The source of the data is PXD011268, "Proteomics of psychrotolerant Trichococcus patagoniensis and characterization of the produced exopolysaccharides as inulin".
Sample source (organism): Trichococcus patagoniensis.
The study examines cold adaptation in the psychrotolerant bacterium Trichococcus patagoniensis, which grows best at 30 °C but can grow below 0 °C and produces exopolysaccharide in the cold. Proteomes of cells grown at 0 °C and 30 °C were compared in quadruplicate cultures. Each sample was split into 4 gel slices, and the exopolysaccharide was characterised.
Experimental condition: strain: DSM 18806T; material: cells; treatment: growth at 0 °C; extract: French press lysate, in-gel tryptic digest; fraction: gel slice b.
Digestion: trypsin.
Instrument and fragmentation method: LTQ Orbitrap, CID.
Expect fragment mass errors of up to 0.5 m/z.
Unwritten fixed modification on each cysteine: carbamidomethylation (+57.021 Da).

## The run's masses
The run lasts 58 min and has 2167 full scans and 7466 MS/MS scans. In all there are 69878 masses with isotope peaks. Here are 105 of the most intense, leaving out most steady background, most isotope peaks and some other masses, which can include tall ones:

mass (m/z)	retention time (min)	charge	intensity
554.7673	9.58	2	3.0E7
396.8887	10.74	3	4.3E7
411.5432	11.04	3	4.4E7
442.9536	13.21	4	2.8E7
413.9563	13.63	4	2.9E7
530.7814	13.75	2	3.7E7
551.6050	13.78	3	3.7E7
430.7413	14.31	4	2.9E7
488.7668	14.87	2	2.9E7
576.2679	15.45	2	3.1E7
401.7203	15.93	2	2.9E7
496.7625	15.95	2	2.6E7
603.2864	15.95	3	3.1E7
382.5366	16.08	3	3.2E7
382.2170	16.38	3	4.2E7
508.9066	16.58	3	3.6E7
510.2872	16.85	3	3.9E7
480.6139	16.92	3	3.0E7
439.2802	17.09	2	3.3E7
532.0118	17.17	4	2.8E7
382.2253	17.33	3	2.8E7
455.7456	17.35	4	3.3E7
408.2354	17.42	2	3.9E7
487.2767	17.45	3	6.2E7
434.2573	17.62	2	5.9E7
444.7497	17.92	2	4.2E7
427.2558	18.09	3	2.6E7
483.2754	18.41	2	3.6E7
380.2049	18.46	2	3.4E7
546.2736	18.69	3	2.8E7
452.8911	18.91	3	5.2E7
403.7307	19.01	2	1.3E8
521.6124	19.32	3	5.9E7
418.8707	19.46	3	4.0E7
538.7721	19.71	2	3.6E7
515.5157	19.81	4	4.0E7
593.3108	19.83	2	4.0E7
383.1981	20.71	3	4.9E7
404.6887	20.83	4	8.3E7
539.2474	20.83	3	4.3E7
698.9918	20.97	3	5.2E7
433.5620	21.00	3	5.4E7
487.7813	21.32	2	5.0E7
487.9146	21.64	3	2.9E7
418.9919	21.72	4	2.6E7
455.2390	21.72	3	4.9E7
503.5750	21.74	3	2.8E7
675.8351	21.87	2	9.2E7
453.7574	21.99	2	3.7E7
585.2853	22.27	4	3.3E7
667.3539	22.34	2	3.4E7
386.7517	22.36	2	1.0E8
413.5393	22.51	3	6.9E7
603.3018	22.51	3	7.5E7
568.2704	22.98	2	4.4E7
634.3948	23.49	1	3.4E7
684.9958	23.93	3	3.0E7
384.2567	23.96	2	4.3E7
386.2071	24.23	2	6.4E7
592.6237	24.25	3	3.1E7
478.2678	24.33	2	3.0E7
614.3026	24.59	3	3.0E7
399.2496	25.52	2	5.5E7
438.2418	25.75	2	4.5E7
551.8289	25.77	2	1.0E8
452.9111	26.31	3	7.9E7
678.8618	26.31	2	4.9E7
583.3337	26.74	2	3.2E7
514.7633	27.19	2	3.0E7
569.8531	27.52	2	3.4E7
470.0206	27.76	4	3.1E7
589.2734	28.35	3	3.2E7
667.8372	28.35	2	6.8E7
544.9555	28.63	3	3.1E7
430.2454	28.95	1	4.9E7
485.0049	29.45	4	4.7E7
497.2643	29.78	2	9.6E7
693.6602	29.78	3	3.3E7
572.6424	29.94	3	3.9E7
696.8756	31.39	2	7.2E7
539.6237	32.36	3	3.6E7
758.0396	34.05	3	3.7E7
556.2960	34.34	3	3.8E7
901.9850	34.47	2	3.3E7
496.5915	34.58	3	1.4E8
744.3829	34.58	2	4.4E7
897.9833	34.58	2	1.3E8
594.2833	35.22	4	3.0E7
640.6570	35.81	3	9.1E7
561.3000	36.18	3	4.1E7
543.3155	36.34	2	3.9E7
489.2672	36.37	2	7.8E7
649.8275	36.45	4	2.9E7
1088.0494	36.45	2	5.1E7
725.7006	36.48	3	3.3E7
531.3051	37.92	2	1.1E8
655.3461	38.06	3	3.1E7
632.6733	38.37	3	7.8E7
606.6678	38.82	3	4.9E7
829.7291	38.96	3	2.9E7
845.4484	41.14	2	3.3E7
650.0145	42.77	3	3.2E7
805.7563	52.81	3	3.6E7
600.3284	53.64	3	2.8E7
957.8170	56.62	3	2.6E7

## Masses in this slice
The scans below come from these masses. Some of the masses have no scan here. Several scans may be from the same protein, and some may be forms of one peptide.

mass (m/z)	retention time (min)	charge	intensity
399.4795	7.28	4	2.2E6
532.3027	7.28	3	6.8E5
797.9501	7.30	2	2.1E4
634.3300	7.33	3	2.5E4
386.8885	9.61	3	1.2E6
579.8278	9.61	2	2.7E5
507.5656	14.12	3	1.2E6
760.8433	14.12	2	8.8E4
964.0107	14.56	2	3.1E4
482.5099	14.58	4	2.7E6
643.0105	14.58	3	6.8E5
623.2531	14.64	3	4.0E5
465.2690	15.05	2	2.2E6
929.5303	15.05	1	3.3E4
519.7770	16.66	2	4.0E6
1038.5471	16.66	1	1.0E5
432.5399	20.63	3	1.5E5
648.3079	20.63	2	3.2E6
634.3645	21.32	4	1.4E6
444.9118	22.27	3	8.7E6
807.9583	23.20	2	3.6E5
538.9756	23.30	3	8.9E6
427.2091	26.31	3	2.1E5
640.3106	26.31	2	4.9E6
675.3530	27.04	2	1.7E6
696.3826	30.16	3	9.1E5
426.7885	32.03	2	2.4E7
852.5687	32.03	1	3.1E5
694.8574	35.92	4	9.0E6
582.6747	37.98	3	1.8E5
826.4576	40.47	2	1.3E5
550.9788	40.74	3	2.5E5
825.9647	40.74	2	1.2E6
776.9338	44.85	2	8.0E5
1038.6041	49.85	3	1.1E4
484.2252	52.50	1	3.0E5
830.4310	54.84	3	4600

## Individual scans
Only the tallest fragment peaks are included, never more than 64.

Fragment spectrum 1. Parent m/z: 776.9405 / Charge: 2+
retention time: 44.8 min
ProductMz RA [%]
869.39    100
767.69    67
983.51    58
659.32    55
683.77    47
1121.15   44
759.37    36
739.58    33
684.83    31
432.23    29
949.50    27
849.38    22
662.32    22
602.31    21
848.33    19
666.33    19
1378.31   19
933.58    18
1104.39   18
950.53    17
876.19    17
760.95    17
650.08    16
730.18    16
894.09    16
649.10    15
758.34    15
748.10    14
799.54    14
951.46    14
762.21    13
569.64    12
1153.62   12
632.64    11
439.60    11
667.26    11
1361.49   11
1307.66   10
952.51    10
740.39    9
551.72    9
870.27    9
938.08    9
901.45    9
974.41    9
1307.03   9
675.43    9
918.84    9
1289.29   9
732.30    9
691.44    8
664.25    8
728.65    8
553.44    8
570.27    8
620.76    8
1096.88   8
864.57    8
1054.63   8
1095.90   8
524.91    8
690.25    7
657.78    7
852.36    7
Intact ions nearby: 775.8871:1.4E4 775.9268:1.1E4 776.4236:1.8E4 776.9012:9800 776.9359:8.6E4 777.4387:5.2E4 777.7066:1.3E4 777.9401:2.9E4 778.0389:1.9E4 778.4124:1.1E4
Assigned peaks: none
Suggested sequence: no peptide assigned

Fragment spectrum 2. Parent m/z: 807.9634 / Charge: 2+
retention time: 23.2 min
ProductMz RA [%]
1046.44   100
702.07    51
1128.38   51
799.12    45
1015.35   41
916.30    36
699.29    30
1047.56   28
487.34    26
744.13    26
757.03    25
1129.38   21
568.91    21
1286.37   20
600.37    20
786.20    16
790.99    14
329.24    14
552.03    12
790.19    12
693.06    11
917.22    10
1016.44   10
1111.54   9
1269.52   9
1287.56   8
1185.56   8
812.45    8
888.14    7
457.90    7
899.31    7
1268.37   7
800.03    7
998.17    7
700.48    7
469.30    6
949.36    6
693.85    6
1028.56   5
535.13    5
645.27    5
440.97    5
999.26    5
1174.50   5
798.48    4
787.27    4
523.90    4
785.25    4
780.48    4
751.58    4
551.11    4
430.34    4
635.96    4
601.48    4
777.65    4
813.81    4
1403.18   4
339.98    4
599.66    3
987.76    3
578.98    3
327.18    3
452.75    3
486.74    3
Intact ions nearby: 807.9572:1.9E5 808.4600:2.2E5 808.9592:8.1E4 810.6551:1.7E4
Assigned peaks: 327.18 b3, 329.24 y3, 440.97 b4, 487.34 y5, 551.11 b5-H2O, 552.03 b5-NH3, 568.91 b5, 600.37 y6, 601.48 y6 iso1, 699.29 y7, 700.48 y7 iso1, 702.07 y13²⁺, 785.25 b7-H2O, 786.20 b7-NH3, 787.27 b7-NH3 iso1, 799.12 prec-H2O²⁺, 812.45 y8, 899.31 b8-NH3, 916.30 b8, 917.22 b8 iso1, 949.36 y9, 1015.35 b9, 1016.44 b9 iso1, 1028.56 y10-H2O, 1046.44 y10, 1047.56 y10 iso1, 1111.54 b10-NH3, 1128.38 b10, 1129.38 b10 iso1, 1174.50 y11, 1185.56 b11, 1269.52 b12-NH3, 1286.37 b12, 1287.56 b12 iso1
Suggested sequence: LVNNQPHIVIGTPGR
ID confidence: 99%
Other candidates: n/a

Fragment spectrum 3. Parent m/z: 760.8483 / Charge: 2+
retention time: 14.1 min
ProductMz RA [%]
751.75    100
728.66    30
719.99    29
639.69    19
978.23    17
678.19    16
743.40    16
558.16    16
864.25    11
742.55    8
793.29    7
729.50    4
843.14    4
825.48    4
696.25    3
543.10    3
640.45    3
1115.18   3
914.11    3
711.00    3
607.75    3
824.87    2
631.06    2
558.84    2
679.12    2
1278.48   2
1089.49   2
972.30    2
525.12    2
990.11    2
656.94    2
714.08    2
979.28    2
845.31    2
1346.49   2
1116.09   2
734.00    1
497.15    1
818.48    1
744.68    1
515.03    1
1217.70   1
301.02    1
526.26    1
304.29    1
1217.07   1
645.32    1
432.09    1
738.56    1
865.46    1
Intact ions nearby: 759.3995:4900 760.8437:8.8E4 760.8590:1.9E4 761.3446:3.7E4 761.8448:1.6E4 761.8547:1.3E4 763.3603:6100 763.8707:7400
Assigned peaks: 543.10 b4, 558.16 y9²⁺, 639.69 y10²⁺, 678.19 y5, 679.12 y5 iso1, 696.25 y11²⁺, 711.00 b6-NH3, 751.75 prec-H2O²⁺, 793.29 y6, 843.14 b7, 864.25 y7, 978.23 y8, 979.28 y8 iso1, 1115.18 y9, 1116.09 y9 iso1
Suggested sequence: ELYHNADM(ox)VQER
ID confidence: 99%
Other candidates: n/a

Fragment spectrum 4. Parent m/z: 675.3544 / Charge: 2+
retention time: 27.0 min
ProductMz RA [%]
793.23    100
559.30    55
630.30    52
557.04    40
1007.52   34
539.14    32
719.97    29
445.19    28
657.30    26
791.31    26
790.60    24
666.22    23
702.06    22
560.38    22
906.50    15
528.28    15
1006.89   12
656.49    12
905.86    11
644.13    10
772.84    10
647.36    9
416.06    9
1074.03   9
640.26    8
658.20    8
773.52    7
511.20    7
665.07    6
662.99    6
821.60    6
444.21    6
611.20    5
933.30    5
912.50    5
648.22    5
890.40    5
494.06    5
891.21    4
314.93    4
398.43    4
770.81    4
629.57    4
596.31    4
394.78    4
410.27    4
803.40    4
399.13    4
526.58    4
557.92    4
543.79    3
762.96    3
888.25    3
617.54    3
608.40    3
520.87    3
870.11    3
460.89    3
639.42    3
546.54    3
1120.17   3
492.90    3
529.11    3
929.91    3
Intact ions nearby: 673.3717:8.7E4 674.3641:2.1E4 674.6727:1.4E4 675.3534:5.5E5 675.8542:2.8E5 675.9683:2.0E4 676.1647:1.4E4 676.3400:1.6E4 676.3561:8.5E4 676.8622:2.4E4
Assigned peaks: 416.06 a5, 539.14 b6-H2O, 557.04 b6, 557.92 b6 iso1, 559.30 y5, 560.38 y5 iso1, 596.31 y11²⁺, 630.30 y6, 666.22 prec-H2O²⁺, 791.31 b8, 793.23 y7, 906.50 y8, 1007.52 y9
Suggested sequence: GTAITLYAPGEEK
ID confidence: 99%
Other candidates: n/a

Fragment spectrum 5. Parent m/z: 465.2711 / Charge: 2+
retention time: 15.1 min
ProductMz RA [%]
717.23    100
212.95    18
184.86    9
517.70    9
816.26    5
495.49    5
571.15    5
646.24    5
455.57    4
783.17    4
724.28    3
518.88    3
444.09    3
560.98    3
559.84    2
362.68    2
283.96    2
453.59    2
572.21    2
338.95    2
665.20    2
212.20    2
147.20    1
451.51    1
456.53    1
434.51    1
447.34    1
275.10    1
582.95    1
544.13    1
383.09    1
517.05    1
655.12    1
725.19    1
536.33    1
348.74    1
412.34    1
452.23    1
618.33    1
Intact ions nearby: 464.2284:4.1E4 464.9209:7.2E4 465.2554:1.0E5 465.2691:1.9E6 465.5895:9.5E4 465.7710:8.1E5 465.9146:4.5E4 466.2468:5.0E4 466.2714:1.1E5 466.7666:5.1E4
Assigned peaks: 184.86 a2, 212.95 b2, 646.24 y5, 717.23 y6, 783.17 b7, 816.26 y7
Suggested sequence: IVAEEIQK
ID confidence: 99%
Other candidates: n/a

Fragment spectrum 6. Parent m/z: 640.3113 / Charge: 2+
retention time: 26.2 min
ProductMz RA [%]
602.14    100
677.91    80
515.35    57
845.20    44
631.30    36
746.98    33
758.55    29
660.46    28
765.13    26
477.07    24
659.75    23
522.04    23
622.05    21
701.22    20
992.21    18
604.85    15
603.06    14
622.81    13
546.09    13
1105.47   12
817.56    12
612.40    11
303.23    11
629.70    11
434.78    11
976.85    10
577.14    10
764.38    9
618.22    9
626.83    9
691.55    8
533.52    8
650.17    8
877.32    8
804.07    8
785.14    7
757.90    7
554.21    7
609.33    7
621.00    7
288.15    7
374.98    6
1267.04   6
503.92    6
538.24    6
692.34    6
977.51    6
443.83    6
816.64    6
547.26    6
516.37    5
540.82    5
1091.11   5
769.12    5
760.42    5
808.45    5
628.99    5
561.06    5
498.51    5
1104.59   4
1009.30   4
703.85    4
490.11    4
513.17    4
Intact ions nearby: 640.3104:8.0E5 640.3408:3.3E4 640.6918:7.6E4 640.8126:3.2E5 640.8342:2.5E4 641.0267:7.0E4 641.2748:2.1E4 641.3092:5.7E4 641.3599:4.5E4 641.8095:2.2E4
Assigned peaks: 288.15 b3, 303.23 y2, 503.92 b5-H2O, 515.35 y4, 516.37 y4 iso1, 522.04 b5, 546.09 y10²⁺, 561.06 b6-H2O, 602.14 y5, 603.06 y5 iso1, 631.30 prec-H2O²⁺, 650.17 a7, 677.91 b7, 701.22 y6, 765.13 b8, 845.20 y8, 992.21 y9, 1105.47 b11
Suggested sequence: GMVFSGVSPDQR
ID confidence: 99%
Other candidates: n/a

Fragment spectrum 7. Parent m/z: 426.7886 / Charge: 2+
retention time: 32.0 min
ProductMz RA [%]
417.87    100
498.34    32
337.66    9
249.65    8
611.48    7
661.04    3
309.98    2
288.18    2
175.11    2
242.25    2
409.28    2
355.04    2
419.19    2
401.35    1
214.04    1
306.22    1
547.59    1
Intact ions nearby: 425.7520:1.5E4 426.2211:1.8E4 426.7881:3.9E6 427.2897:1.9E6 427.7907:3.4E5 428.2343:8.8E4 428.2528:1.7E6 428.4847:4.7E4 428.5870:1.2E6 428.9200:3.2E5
Assigned peaks: 175.11 y1, 249.65 y4²⁺, 288.18 y2, 401.35 y3, 417.87 prec-H2O²⁺, 498.34 y4, 611.48 y5
Suggested sequence: QIIPIIR
ID confidence: 99%
Other candidates: n/a

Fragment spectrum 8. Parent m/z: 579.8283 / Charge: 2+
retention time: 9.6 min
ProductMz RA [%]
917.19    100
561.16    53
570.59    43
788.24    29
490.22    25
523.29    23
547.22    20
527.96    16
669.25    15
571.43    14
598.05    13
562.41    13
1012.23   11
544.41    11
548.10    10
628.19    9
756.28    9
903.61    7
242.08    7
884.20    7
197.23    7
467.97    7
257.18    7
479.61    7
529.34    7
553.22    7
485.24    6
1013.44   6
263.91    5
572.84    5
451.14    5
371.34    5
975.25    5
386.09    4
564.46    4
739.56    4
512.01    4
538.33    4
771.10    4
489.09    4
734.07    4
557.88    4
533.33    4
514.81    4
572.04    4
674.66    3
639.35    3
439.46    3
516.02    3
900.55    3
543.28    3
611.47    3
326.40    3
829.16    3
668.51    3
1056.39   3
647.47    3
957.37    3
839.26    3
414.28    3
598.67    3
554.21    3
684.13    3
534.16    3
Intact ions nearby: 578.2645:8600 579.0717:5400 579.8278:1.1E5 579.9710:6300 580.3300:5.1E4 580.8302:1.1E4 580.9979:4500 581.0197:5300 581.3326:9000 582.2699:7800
Assigned peaks: 242.08 b2, 467.97 b4-NH3, 485.24 b4, 490.22 y4, 523.29 y9²⁺, 543.28 y5-H2O, 561.16 y5, 570.59 prec-H2O²⁺, 598.05 b5, 669.25 b6, 756.28 b7, 788.24 y7, 884.20 b8, 917.19 y8, 1012.23 b9
Suggested sequence: LKENIASQQK
ID confidence: 99%
Other candidates: n/a

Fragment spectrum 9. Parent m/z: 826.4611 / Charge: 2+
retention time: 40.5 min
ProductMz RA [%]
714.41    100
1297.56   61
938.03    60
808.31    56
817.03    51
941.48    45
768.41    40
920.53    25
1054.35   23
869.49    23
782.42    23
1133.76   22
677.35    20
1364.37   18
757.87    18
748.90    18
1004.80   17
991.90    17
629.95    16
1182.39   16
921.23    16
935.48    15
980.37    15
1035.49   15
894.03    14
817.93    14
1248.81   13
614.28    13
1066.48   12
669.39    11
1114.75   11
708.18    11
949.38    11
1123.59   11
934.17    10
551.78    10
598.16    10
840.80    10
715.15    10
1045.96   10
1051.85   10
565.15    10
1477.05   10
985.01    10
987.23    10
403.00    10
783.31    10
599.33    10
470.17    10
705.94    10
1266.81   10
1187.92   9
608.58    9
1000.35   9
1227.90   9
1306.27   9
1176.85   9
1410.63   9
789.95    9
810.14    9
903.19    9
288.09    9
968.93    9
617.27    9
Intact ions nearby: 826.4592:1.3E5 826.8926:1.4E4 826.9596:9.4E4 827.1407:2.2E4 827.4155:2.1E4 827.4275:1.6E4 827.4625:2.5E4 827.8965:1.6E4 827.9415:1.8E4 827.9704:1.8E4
Assigned peaks: 288.09 y2, 403.00 y3, 470.17 b5, 598.16 b7, 617.27 y5, 705.94 y13²⁺, 714.41 y6, 808.31 b9-NH3, 817.03 prec-H2O²⁺, 941.48 y8, 1035.49 b11, 1054.35 y9, 1182.39 y11, 1297.56 y12, 1364.37 b14, 1410.63 y13
Suggested sequence: LGALN(deam)GAINIPVDDLR
ID confidence: 99%
Other candidates: n/a

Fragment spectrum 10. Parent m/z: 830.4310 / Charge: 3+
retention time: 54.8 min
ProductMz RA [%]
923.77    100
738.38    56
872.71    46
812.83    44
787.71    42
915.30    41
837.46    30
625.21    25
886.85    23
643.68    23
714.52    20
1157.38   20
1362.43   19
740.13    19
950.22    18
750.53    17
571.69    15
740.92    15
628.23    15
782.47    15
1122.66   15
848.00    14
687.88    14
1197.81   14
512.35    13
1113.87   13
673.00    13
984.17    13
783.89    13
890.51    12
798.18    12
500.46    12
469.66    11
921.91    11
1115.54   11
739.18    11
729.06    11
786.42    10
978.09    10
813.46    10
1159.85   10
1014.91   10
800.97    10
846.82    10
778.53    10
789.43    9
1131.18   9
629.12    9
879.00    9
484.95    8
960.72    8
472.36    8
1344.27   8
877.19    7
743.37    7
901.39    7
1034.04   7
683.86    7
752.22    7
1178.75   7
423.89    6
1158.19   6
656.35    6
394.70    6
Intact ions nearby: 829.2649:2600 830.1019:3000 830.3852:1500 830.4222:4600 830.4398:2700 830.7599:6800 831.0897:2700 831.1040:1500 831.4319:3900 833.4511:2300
Assigned peaks: 643.68 y5, 673.00 b12-H2O²⁺, 714.52 y6, 738.38 b13²⁺, 787.71 b14²⁺, 915.30 b17-H2O²⁺ or y8, 923.77 b17²⁺
Suggested sequence: ELAEQLYQTASQLVSNAPEEIR
ID confidence: 90%
Other candidates: n/a

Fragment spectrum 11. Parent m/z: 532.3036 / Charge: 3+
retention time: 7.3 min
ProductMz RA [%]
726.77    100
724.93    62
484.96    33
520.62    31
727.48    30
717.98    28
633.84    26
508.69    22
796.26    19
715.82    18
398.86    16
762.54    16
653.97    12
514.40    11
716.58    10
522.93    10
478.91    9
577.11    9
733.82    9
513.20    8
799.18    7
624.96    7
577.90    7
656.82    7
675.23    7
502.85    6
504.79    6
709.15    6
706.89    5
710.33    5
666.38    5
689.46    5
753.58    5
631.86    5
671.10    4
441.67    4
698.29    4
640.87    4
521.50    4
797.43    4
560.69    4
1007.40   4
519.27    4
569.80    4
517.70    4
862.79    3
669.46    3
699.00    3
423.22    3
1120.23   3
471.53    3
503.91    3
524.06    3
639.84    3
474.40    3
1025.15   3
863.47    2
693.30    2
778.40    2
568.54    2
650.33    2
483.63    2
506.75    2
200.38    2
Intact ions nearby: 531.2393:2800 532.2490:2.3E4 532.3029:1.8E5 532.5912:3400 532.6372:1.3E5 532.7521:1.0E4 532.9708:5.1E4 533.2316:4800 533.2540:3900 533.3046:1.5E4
Assigned peaks: 398.86 y7²⁺, 484.96 y13³⁺, 508.69 y14³⁺, 577.11 y10²⁺, 631.86 b12²⁺, 633.84 y11²⁺, 715.82 b14-H2O²⁺, 717.98 y13-H2O²⁺, 724.93 b14²⁺, 726.77 y13²⁺, 762.54 y14²⁺, 796.26 y7, 797.43 y7 iso1
Suggested sequence: AAGELKTKPTQHSVK
ID confidence: 99%
Other candidates: n/a

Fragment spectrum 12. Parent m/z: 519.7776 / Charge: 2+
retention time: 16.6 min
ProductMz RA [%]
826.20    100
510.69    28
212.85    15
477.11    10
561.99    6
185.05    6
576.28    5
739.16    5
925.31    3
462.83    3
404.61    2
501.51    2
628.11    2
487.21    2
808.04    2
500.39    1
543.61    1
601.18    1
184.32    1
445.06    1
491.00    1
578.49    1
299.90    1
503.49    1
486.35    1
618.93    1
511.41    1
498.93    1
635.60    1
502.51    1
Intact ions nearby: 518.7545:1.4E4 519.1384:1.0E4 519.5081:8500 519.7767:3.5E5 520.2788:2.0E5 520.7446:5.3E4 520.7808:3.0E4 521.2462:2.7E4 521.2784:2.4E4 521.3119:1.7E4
Assigned peaks: 185.05 a2, 212.85 b2, 404.61 y8-H2O²⁺, 477.11 y5, 510.69 prec-H2O²⁺, 561.99 b5, 576.28 y6, 739.16 y7, 826.20 y8, 925.31 y9
Suggested sequence: IVSYVGGTDK
ID confidence: 99%
Other candidates: n/a

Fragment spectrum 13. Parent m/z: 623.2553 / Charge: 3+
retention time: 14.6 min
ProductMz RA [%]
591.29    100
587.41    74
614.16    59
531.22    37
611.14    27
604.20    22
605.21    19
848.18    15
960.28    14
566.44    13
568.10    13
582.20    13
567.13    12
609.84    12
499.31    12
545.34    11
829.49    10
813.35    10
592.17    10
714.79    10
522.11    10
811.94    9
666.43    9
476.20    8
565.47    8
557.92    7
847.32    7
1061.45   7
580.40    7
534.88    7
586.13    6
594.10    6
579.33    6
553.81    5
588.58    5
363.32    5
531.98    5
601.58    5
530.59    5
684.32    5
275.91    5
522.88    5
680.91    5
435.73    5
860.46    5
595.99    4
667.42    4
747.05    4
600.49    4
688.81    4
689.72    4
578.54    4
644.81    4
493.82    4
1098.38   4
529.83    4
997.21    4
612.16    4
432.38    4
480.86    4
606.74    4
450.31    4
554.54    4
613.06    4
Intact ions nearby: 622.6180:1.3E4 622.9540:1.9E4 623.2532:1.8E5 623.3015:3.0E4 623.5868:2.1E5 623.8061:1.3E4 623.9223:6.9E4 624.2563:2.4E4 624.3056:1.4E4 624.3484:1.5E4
Assigned peaks: 476.20 y8²⁺, 567.13 b10²⁺, 604.20 y5, 811.94 b14²⁺, 847.32 b15²⁺
Suggested sequence: FHTEAESDDTMNDEAR
ID confidence: 99%
Other candidates: n/a

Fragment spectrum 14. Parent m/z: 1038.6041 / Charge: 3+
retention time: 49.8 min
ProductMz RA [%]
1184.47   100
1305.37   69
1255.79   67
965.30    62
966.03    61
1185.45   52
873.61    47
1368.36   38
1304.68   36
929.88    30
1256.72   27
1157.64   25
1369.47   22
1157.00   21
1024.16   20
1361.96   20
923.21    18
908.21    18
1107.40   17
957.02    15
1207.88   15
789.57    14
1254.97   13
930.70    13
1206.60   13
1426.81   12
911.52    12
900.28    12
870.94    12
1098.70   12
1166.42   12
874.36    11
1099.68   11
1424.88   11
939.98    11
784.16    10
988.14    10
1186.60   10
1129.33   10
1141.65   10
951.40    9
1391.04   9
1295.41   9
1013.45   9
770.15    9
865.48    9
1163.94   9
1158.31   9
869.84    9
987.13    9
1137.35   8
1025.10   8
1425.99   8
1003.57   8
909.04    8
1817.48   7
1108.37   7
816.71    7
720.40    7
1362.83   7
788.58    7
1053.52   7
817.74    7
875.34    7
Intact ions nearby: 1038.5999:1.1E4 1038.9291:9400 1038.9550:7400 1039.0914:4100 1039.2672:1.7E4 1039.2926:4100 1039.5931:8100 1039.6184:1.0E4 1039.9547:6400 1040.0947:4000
Assigned peaks: 784.16 b7-NH3, 816.71 b14²⁺, 873.61 b15²⁺, 900.28 b8, 908.21 y25³⁺, 923.21 y17²⁺, 929.88 b16²⁺, 951.40 y26³⁺, 965.30 b17²⁺, 987.13 y18²⁺, 1098.70 y20-H2O²⁺, 1107.40 y20²⁺, 1141.65 b10, 1157.64 y21²⁺, 1163.94 b21²⁺, 1166.42 y11-H2O, 1184.47 y11, 1185.45 y11 iso1, 1206.60 y22²⁺, 1255.79 y12, 1256.72 y12 iso1, 1304.68 y24²⁺, 1361.96 y25²⁺, 1368.36 y13, 1369.47 y13 iso1, 1424.88 b26-H2O²⁺
Suggested sequence: YVENPVVVQLKPEHIIAPAIDNLLLSTK
ID confidence: 99%
Other candidates: n/a

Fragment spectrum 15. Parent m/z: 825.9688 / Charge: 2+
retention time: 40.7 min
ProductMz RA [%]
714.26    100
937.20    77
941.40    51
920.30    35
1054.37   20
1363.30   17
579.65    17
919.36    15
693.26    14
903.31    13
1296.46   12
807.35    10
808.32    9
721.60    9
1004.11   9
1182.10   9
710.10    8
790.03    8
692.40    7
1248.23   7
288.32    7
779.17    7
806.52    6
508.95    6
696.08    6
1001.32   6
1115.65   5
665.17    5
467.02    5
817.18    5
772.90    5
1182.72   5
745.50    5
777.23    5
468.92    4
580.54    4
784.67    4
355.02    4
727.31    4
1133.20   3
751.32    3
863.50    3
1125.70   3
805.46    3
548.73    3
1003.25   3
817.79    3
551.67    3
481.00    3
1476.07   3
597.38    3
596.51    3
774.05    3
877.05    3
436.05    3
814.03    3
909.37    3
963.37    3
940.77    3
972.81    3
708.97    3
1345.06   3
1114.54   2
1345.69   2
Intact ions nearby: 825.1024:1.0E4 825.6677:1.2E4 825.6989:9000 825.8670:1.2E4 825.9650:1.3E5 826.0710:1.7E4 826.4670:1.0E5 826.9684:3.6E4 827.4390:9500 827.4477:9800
Against scan 9, this peptide measures about 0.98 Da lighter. The peaks in common include scan 9's y6, y8 and y9.
Assigned peaks: 355.02 b4, 468.92 b5, 508.95 b6-NH3, 693.26 b8-NH3, 710.10 b8, 714.26 y6, 807.35 b9-NH3, 909.37 a10, 919.36 b10-H2O, 920.30 b10-NH3, 937.20 b10, 941.40 y8, 1054.37 y9, 1296.46 y12, 1363.30 b14
Suggested sequence: LGALNGAINIPVDDLR
ID confidence: 99%
Other candidates: n/a

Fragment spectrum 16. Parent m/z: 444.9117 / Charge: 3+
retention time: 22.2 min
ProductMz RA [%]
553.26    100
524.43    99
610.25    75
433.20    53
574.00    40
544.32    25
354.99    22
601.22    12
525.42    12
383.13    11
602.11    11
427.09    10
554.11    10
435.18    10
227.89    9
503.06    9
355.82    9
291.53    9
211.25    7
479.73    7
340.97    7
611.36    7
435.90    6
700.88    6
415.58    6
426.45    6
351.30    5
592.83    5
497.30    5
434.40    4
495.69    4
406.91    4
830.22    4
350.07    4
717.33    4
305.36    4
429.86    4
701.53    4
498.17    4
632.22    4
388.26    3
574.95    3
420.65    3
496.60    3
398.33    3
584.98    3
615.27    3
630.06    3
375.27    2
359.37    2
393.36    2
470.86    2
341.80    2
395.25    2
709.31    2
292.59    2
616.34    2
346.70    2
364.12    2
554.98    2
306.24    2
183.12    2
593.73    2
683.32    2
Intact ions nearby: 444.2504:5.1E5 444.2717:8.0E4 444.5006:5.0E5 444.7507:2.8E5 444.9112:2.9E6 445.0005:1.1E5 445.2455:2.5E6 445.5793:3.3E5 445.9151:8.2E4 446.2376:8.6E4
Assigned peaks: 227.89 b2, 479.73 y8²⁺, 503.06 y4 or b4, 544.32 y9-H2O²⁺, 553.26 y9²⁺, 601.22 y10-H2O²⁺, 610.25 y10²⁺, 632.22 b5
Suggested sequence: LNFKEPTDIQK
ID confidence: 99%
Other candidates: n/a

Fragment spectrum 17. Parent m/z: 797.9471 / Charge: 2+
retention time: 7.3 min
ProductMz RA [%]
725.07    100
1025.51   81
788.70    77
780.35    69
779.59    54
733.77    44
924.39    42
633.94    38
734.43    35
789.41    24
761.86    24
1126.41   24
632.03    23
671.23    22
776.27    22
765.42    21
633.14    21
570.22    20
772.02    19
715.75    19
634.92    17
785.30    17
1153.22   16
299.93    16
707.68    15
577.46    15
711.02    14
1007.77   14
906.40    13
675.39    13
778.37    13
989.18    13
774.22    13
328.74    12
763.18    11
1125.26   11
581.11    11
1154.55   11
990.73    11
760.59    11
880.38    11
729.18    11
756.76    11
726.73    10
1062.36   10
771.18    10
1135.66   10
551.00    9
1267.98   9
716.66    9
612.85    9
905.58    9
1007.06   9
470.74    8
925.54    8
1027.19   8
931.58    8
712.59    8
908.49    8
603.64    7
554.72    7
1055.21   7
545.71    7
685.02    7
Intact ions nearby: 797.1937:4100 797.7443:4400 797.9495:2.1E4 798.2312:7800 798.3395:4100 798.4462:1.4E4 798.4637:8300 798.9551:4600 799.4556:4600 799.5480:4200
The same neutral mass as scan 11, at another charge and at about the same time. Shared peaks include scan 11's b14²⁺, y10²⁺ and y11²⁺.
Assigned peaks: 570.22 b6, 577.46 y10²⁺, 633.94 y11²⁺, 671.23 b7, 675.39 b13²⁺, 725.07 b14²⁺, 788.70 prec-H2O²⁺, 906.40 y8-H2O, 924.39 y8, 925.54 y8 iso1, 1025.51 y9
Suggested sequence: AAGELKTKPTQHSVK
ID confidence: 99%
Other candidates: n/a

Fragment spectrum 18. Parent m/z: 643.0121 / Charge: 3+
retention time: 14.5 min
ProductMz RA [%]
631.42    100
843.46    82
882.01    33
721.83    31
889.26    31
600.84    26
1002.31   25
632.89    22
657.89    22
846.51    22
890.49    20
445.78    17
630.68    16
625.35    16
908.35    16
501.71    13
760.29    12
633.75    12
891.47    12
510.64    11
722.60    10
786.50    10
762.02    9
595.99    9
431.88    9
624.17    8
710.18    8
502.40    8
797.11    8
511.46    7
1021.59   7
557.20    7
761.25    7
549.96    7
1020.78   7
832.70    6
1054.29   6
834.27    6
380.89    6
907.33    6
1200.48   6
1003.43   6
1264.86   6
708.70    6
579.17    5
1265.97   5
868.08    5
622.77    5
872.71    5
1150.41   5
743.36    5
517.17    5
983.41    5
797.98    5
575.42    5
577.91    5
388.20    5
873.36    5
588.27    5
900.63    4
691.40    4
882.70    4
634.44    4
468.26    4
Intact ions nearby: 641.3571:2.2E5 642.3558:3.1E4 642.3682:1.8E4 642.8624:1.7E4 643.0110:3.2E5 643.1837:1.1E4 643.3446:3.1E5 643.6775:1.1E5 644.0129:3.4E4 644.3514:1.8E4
Assigned peaks: 388.20 y4, 501.71 y9²⁺, 510.64 b9-H2O²⁺, 517.17 y5, 600.84 y11²⁺, 632.89 b11-H2O²⁺, 657.89 y12²⁺, 710.18 b6-NH3, 721.83 y13²⁺, 760.29 y7, 761.25 y7 iso1, 786.50 y14²⁺, 843.46 y15²⁺, 846.51 b15-H2O²⁺, 882.01 b16-H2O²⁺, 889.26 y8, 907.33 b8-H2O, 1002.31 y9, 1003.43 y9 iso1, 1200.48 y11
Suggested sequence: QINEKNPTLEDKEAVAK
ID confidence: 99%
Other candidates: n/a

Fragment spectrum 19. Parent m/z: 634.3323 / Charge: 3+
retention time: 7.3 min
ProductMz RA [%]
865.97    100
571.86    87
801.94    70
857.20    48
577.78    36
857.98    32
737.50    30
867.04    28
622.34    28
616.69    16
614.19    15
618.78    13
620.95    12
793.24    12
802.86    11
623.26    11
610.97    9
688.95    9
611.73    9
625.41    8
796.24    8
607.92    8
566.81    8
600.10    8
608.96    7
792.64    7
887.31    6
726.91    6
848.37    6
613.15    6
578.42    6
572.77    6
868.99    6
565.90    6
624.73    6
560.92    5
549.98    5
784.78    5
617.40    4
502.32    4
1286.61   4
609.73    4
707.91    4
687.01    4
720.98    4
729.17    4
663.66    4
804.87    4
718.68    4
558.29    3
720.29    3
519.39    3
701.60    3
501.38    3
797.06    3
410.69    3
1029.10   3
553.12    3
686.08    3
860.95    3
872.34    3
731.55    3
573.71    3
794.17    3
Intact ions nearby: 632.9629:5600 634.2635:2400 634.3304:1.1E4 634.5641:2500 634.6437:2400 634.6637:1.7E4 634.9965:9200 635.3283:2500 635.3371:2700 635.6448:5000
Assigned peaks: none
Suggested sequence: unknown

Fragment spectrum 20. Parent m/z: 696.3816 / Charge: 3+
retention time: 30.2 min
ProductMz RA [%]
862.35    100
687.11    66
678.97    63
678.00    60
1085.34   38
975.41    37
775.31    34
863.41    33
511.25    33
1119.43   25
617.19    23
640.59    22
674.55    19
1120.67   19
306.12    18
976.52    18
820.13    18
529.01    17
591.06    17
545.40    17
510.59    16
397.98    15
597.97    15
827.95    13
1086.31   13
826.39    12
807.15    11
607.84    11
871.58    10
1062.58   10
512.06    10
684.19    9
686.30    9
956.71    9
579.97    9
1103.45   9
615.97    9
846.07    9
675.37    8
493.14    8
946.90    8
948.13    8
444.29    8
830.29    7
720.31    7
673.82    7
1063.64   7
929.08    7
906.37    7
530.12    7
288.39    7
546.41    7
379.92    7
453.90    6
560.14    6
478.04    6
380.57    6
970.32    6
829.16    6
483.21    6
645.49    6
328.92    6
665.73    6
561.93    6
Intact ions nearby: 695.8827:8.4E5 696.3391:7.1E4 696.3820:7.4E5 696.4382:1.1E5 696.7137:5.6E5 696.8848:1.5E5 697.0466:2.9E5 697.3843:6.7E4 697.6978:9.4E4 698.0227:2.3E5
Assigned peaks: 288.39 y2, 453.90 y8²⁺, 510.59 y9²⁺, 560.14 y5, 665.73 y12²⁺, 684.19 b13²⁺, 720.31 y6, 807.15 y7, 906.37 y8
Suggested sequence: IGELSKETPIIVSCQSGLR
ID confidence: 99%
Other candidates: n/a

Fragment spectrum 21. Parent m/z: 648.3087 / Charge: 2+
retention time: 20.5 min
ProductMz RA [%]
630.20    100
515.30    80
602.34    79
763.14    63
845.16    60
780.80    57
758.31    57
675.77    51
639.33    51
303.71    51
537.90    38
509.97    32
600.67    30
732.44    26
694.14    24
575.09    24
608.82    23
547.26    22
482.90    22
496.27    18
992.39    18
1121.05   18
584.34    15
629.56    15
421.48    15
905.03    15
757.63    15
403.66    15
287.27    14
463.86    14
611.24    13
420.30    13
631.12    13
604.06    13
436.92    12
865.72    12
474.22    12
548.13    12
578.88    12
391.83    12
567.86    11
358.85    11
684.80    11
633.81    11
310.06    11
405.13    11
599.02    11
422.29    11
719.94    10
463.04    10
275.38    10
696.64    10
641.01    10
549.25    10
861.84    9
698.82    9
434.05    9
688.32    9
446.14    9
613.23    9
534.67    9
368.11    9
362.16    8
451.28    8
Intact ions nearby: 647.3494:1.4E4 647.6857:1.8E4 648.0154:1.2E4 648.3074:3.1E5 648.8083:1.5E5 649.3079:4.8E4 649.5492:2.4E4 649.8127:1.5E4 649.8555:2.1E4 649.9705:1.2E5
Compared with scan 6, this peptide measures about 15.99 Da heavier. The peaks in common include that scan's y4, y5, y8 and y9. Moved by the same mass: scan 6's b3 to 303.71, b5 to 537.90, b7 to 694.14.
Assigned peaks: 303.71 b3, 509.97 a5, 515.30 y4, 537.90 b5, 602.34 y5, 639.33 prec-H2O²⁺, 694.14 b7, 758.31 y7, 763.14 b8-H2O, 845.16 y8, 992.39 y9
Suggested sequence: GM(ox)VFSGVSPDQR
ID confidence: 99%
Other candidates: n/a

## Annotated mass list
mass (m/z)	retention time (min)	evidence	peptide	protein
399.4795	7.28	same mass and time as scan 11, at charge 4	AAGELKTKPTQHSVK	pyrG
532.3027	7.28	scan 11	AAGELKTKPTQHSVK	pyrG
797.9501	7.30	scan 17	AAGELKTKPTQHSVK	pyrG
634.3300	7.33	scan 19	unknown	-
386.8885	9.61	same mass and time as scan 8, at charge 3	LKENIASQQK	cshB
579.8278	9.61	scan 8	LKENIASQQK	cshB
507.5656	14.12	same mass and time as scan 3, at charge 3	ELYHNADM(ox)VQER	pyrG
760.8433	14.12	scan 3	ELYHNADM(ox)VQER	pyrG
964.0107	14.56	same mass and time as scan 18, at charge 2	QINEKNPTLEDKEAVAK	argS
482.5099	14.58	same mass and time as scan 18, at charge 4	QINEKNPTLEDKEAVAK	argS
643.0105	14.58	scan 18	QINEKNPTLEDKEAVAK	argS
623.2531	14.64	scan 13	FHTEAESDDTMNDEAR	argS
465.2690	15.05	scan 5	IVAEEIQK	argS
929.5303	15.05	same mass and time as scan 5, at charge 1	IVAEEIQK	argS
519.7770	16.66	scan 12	IVSYVGGTDK	cshB
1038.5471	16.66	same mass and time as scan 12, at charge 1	IVSYVGGTDK	cshB
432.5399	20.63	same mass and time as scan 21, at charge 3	GM(ox)VFSGVSPDQR	pyrG
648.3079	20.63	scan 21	GM(ox)VFSGVSPDQR	pyrG
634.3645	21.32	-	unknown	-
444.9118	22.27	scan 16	LNFKEPTDIQK	cshB
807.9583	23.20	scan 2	LVNNQPHIVIGTPGR	cshB
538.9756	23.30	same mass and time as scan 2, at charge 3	LVNNQPHIVIGTPGR	cshB
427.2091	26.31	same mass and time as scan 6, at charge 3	GMVFSGVSPDQR	pyrG
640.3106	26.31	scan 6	GMVFSGVSPDQR	pyrG
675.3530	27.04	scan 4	GTAITLYAPGEEK	cshB
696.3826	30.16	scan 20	IGELSKETPIIVSCQSGLR	NADPH-dependent 2,4-dienoyl-CoA reductase/sulfur reductase-like enzyme (A0A2T5IPG5)
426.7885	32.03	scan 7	QIIPIIR	cshB
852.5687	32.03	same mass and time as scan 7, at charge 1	QIIPIIR	cshB
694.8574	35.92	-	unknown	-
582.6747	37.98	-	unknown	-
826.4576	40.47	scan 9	LGALN(deam)GAINIPVDDLR	NADPH-dependent 2,4-dienoyl-CoA reductase/sulfur reductase-like enzyme (A0A2T5IPG5)
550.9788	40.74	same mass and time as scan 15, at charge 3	LGALNGAINIPVDDLR	NADPH-dependent 2,4-dienoyl-CoA reductase/sulfur reductase-like enzyme (A0A2T5IPG5)
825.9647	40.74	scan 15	LGALNGAINIPVDDLR	NADPH-dependent 2,4-dienoyl-CoA reductase/sulfur reductase-like enzyme (A0A2T5IPG5)
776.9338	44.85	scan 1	unknown	-
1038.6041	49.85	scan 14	YVENPVVVQLKPEHIIAPAIDNLLLSTK	cshB
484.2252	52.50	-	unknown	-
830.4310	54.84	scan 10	ELAEQLYQTASQLVSNAPEEIR	cshB

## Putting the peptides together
- Scans 2, 4, 7, 8, 10, 12, 14 and 16: 8 peptides of DEAD-box ATP-dependent RNA helicase CshB (cshB, A0A2T5ILC8). These scans cover residues 19-36, 80-111, 118-132, 198-225, 340-352 and 417-426 of its 438 residues.
- Scans 3, 6, 11, 17 and 21: 3 peptides of CTP synthase (pyrG, A0A2T5IF39). These scans cover residues 183-197, 449-460 and 479-490 of its 535 residues.
- Scans 5, 13 and 18: 3 peptides of Arginine--tRNA ligase (argS, A0A2T5IM40). These scans cover residues 6-13, 197-212 and 396-412 of its 565 residues.
- Scans 9, 15 and 20: 2 peptides of NADPH-dependent 2,4-dienoyl-CoA reductase/sulfur reductase-like enzyme (C8U37_10398, A0A2T5IPG5). These scans cover residues 480-495 and 498-516 of its 551 residues.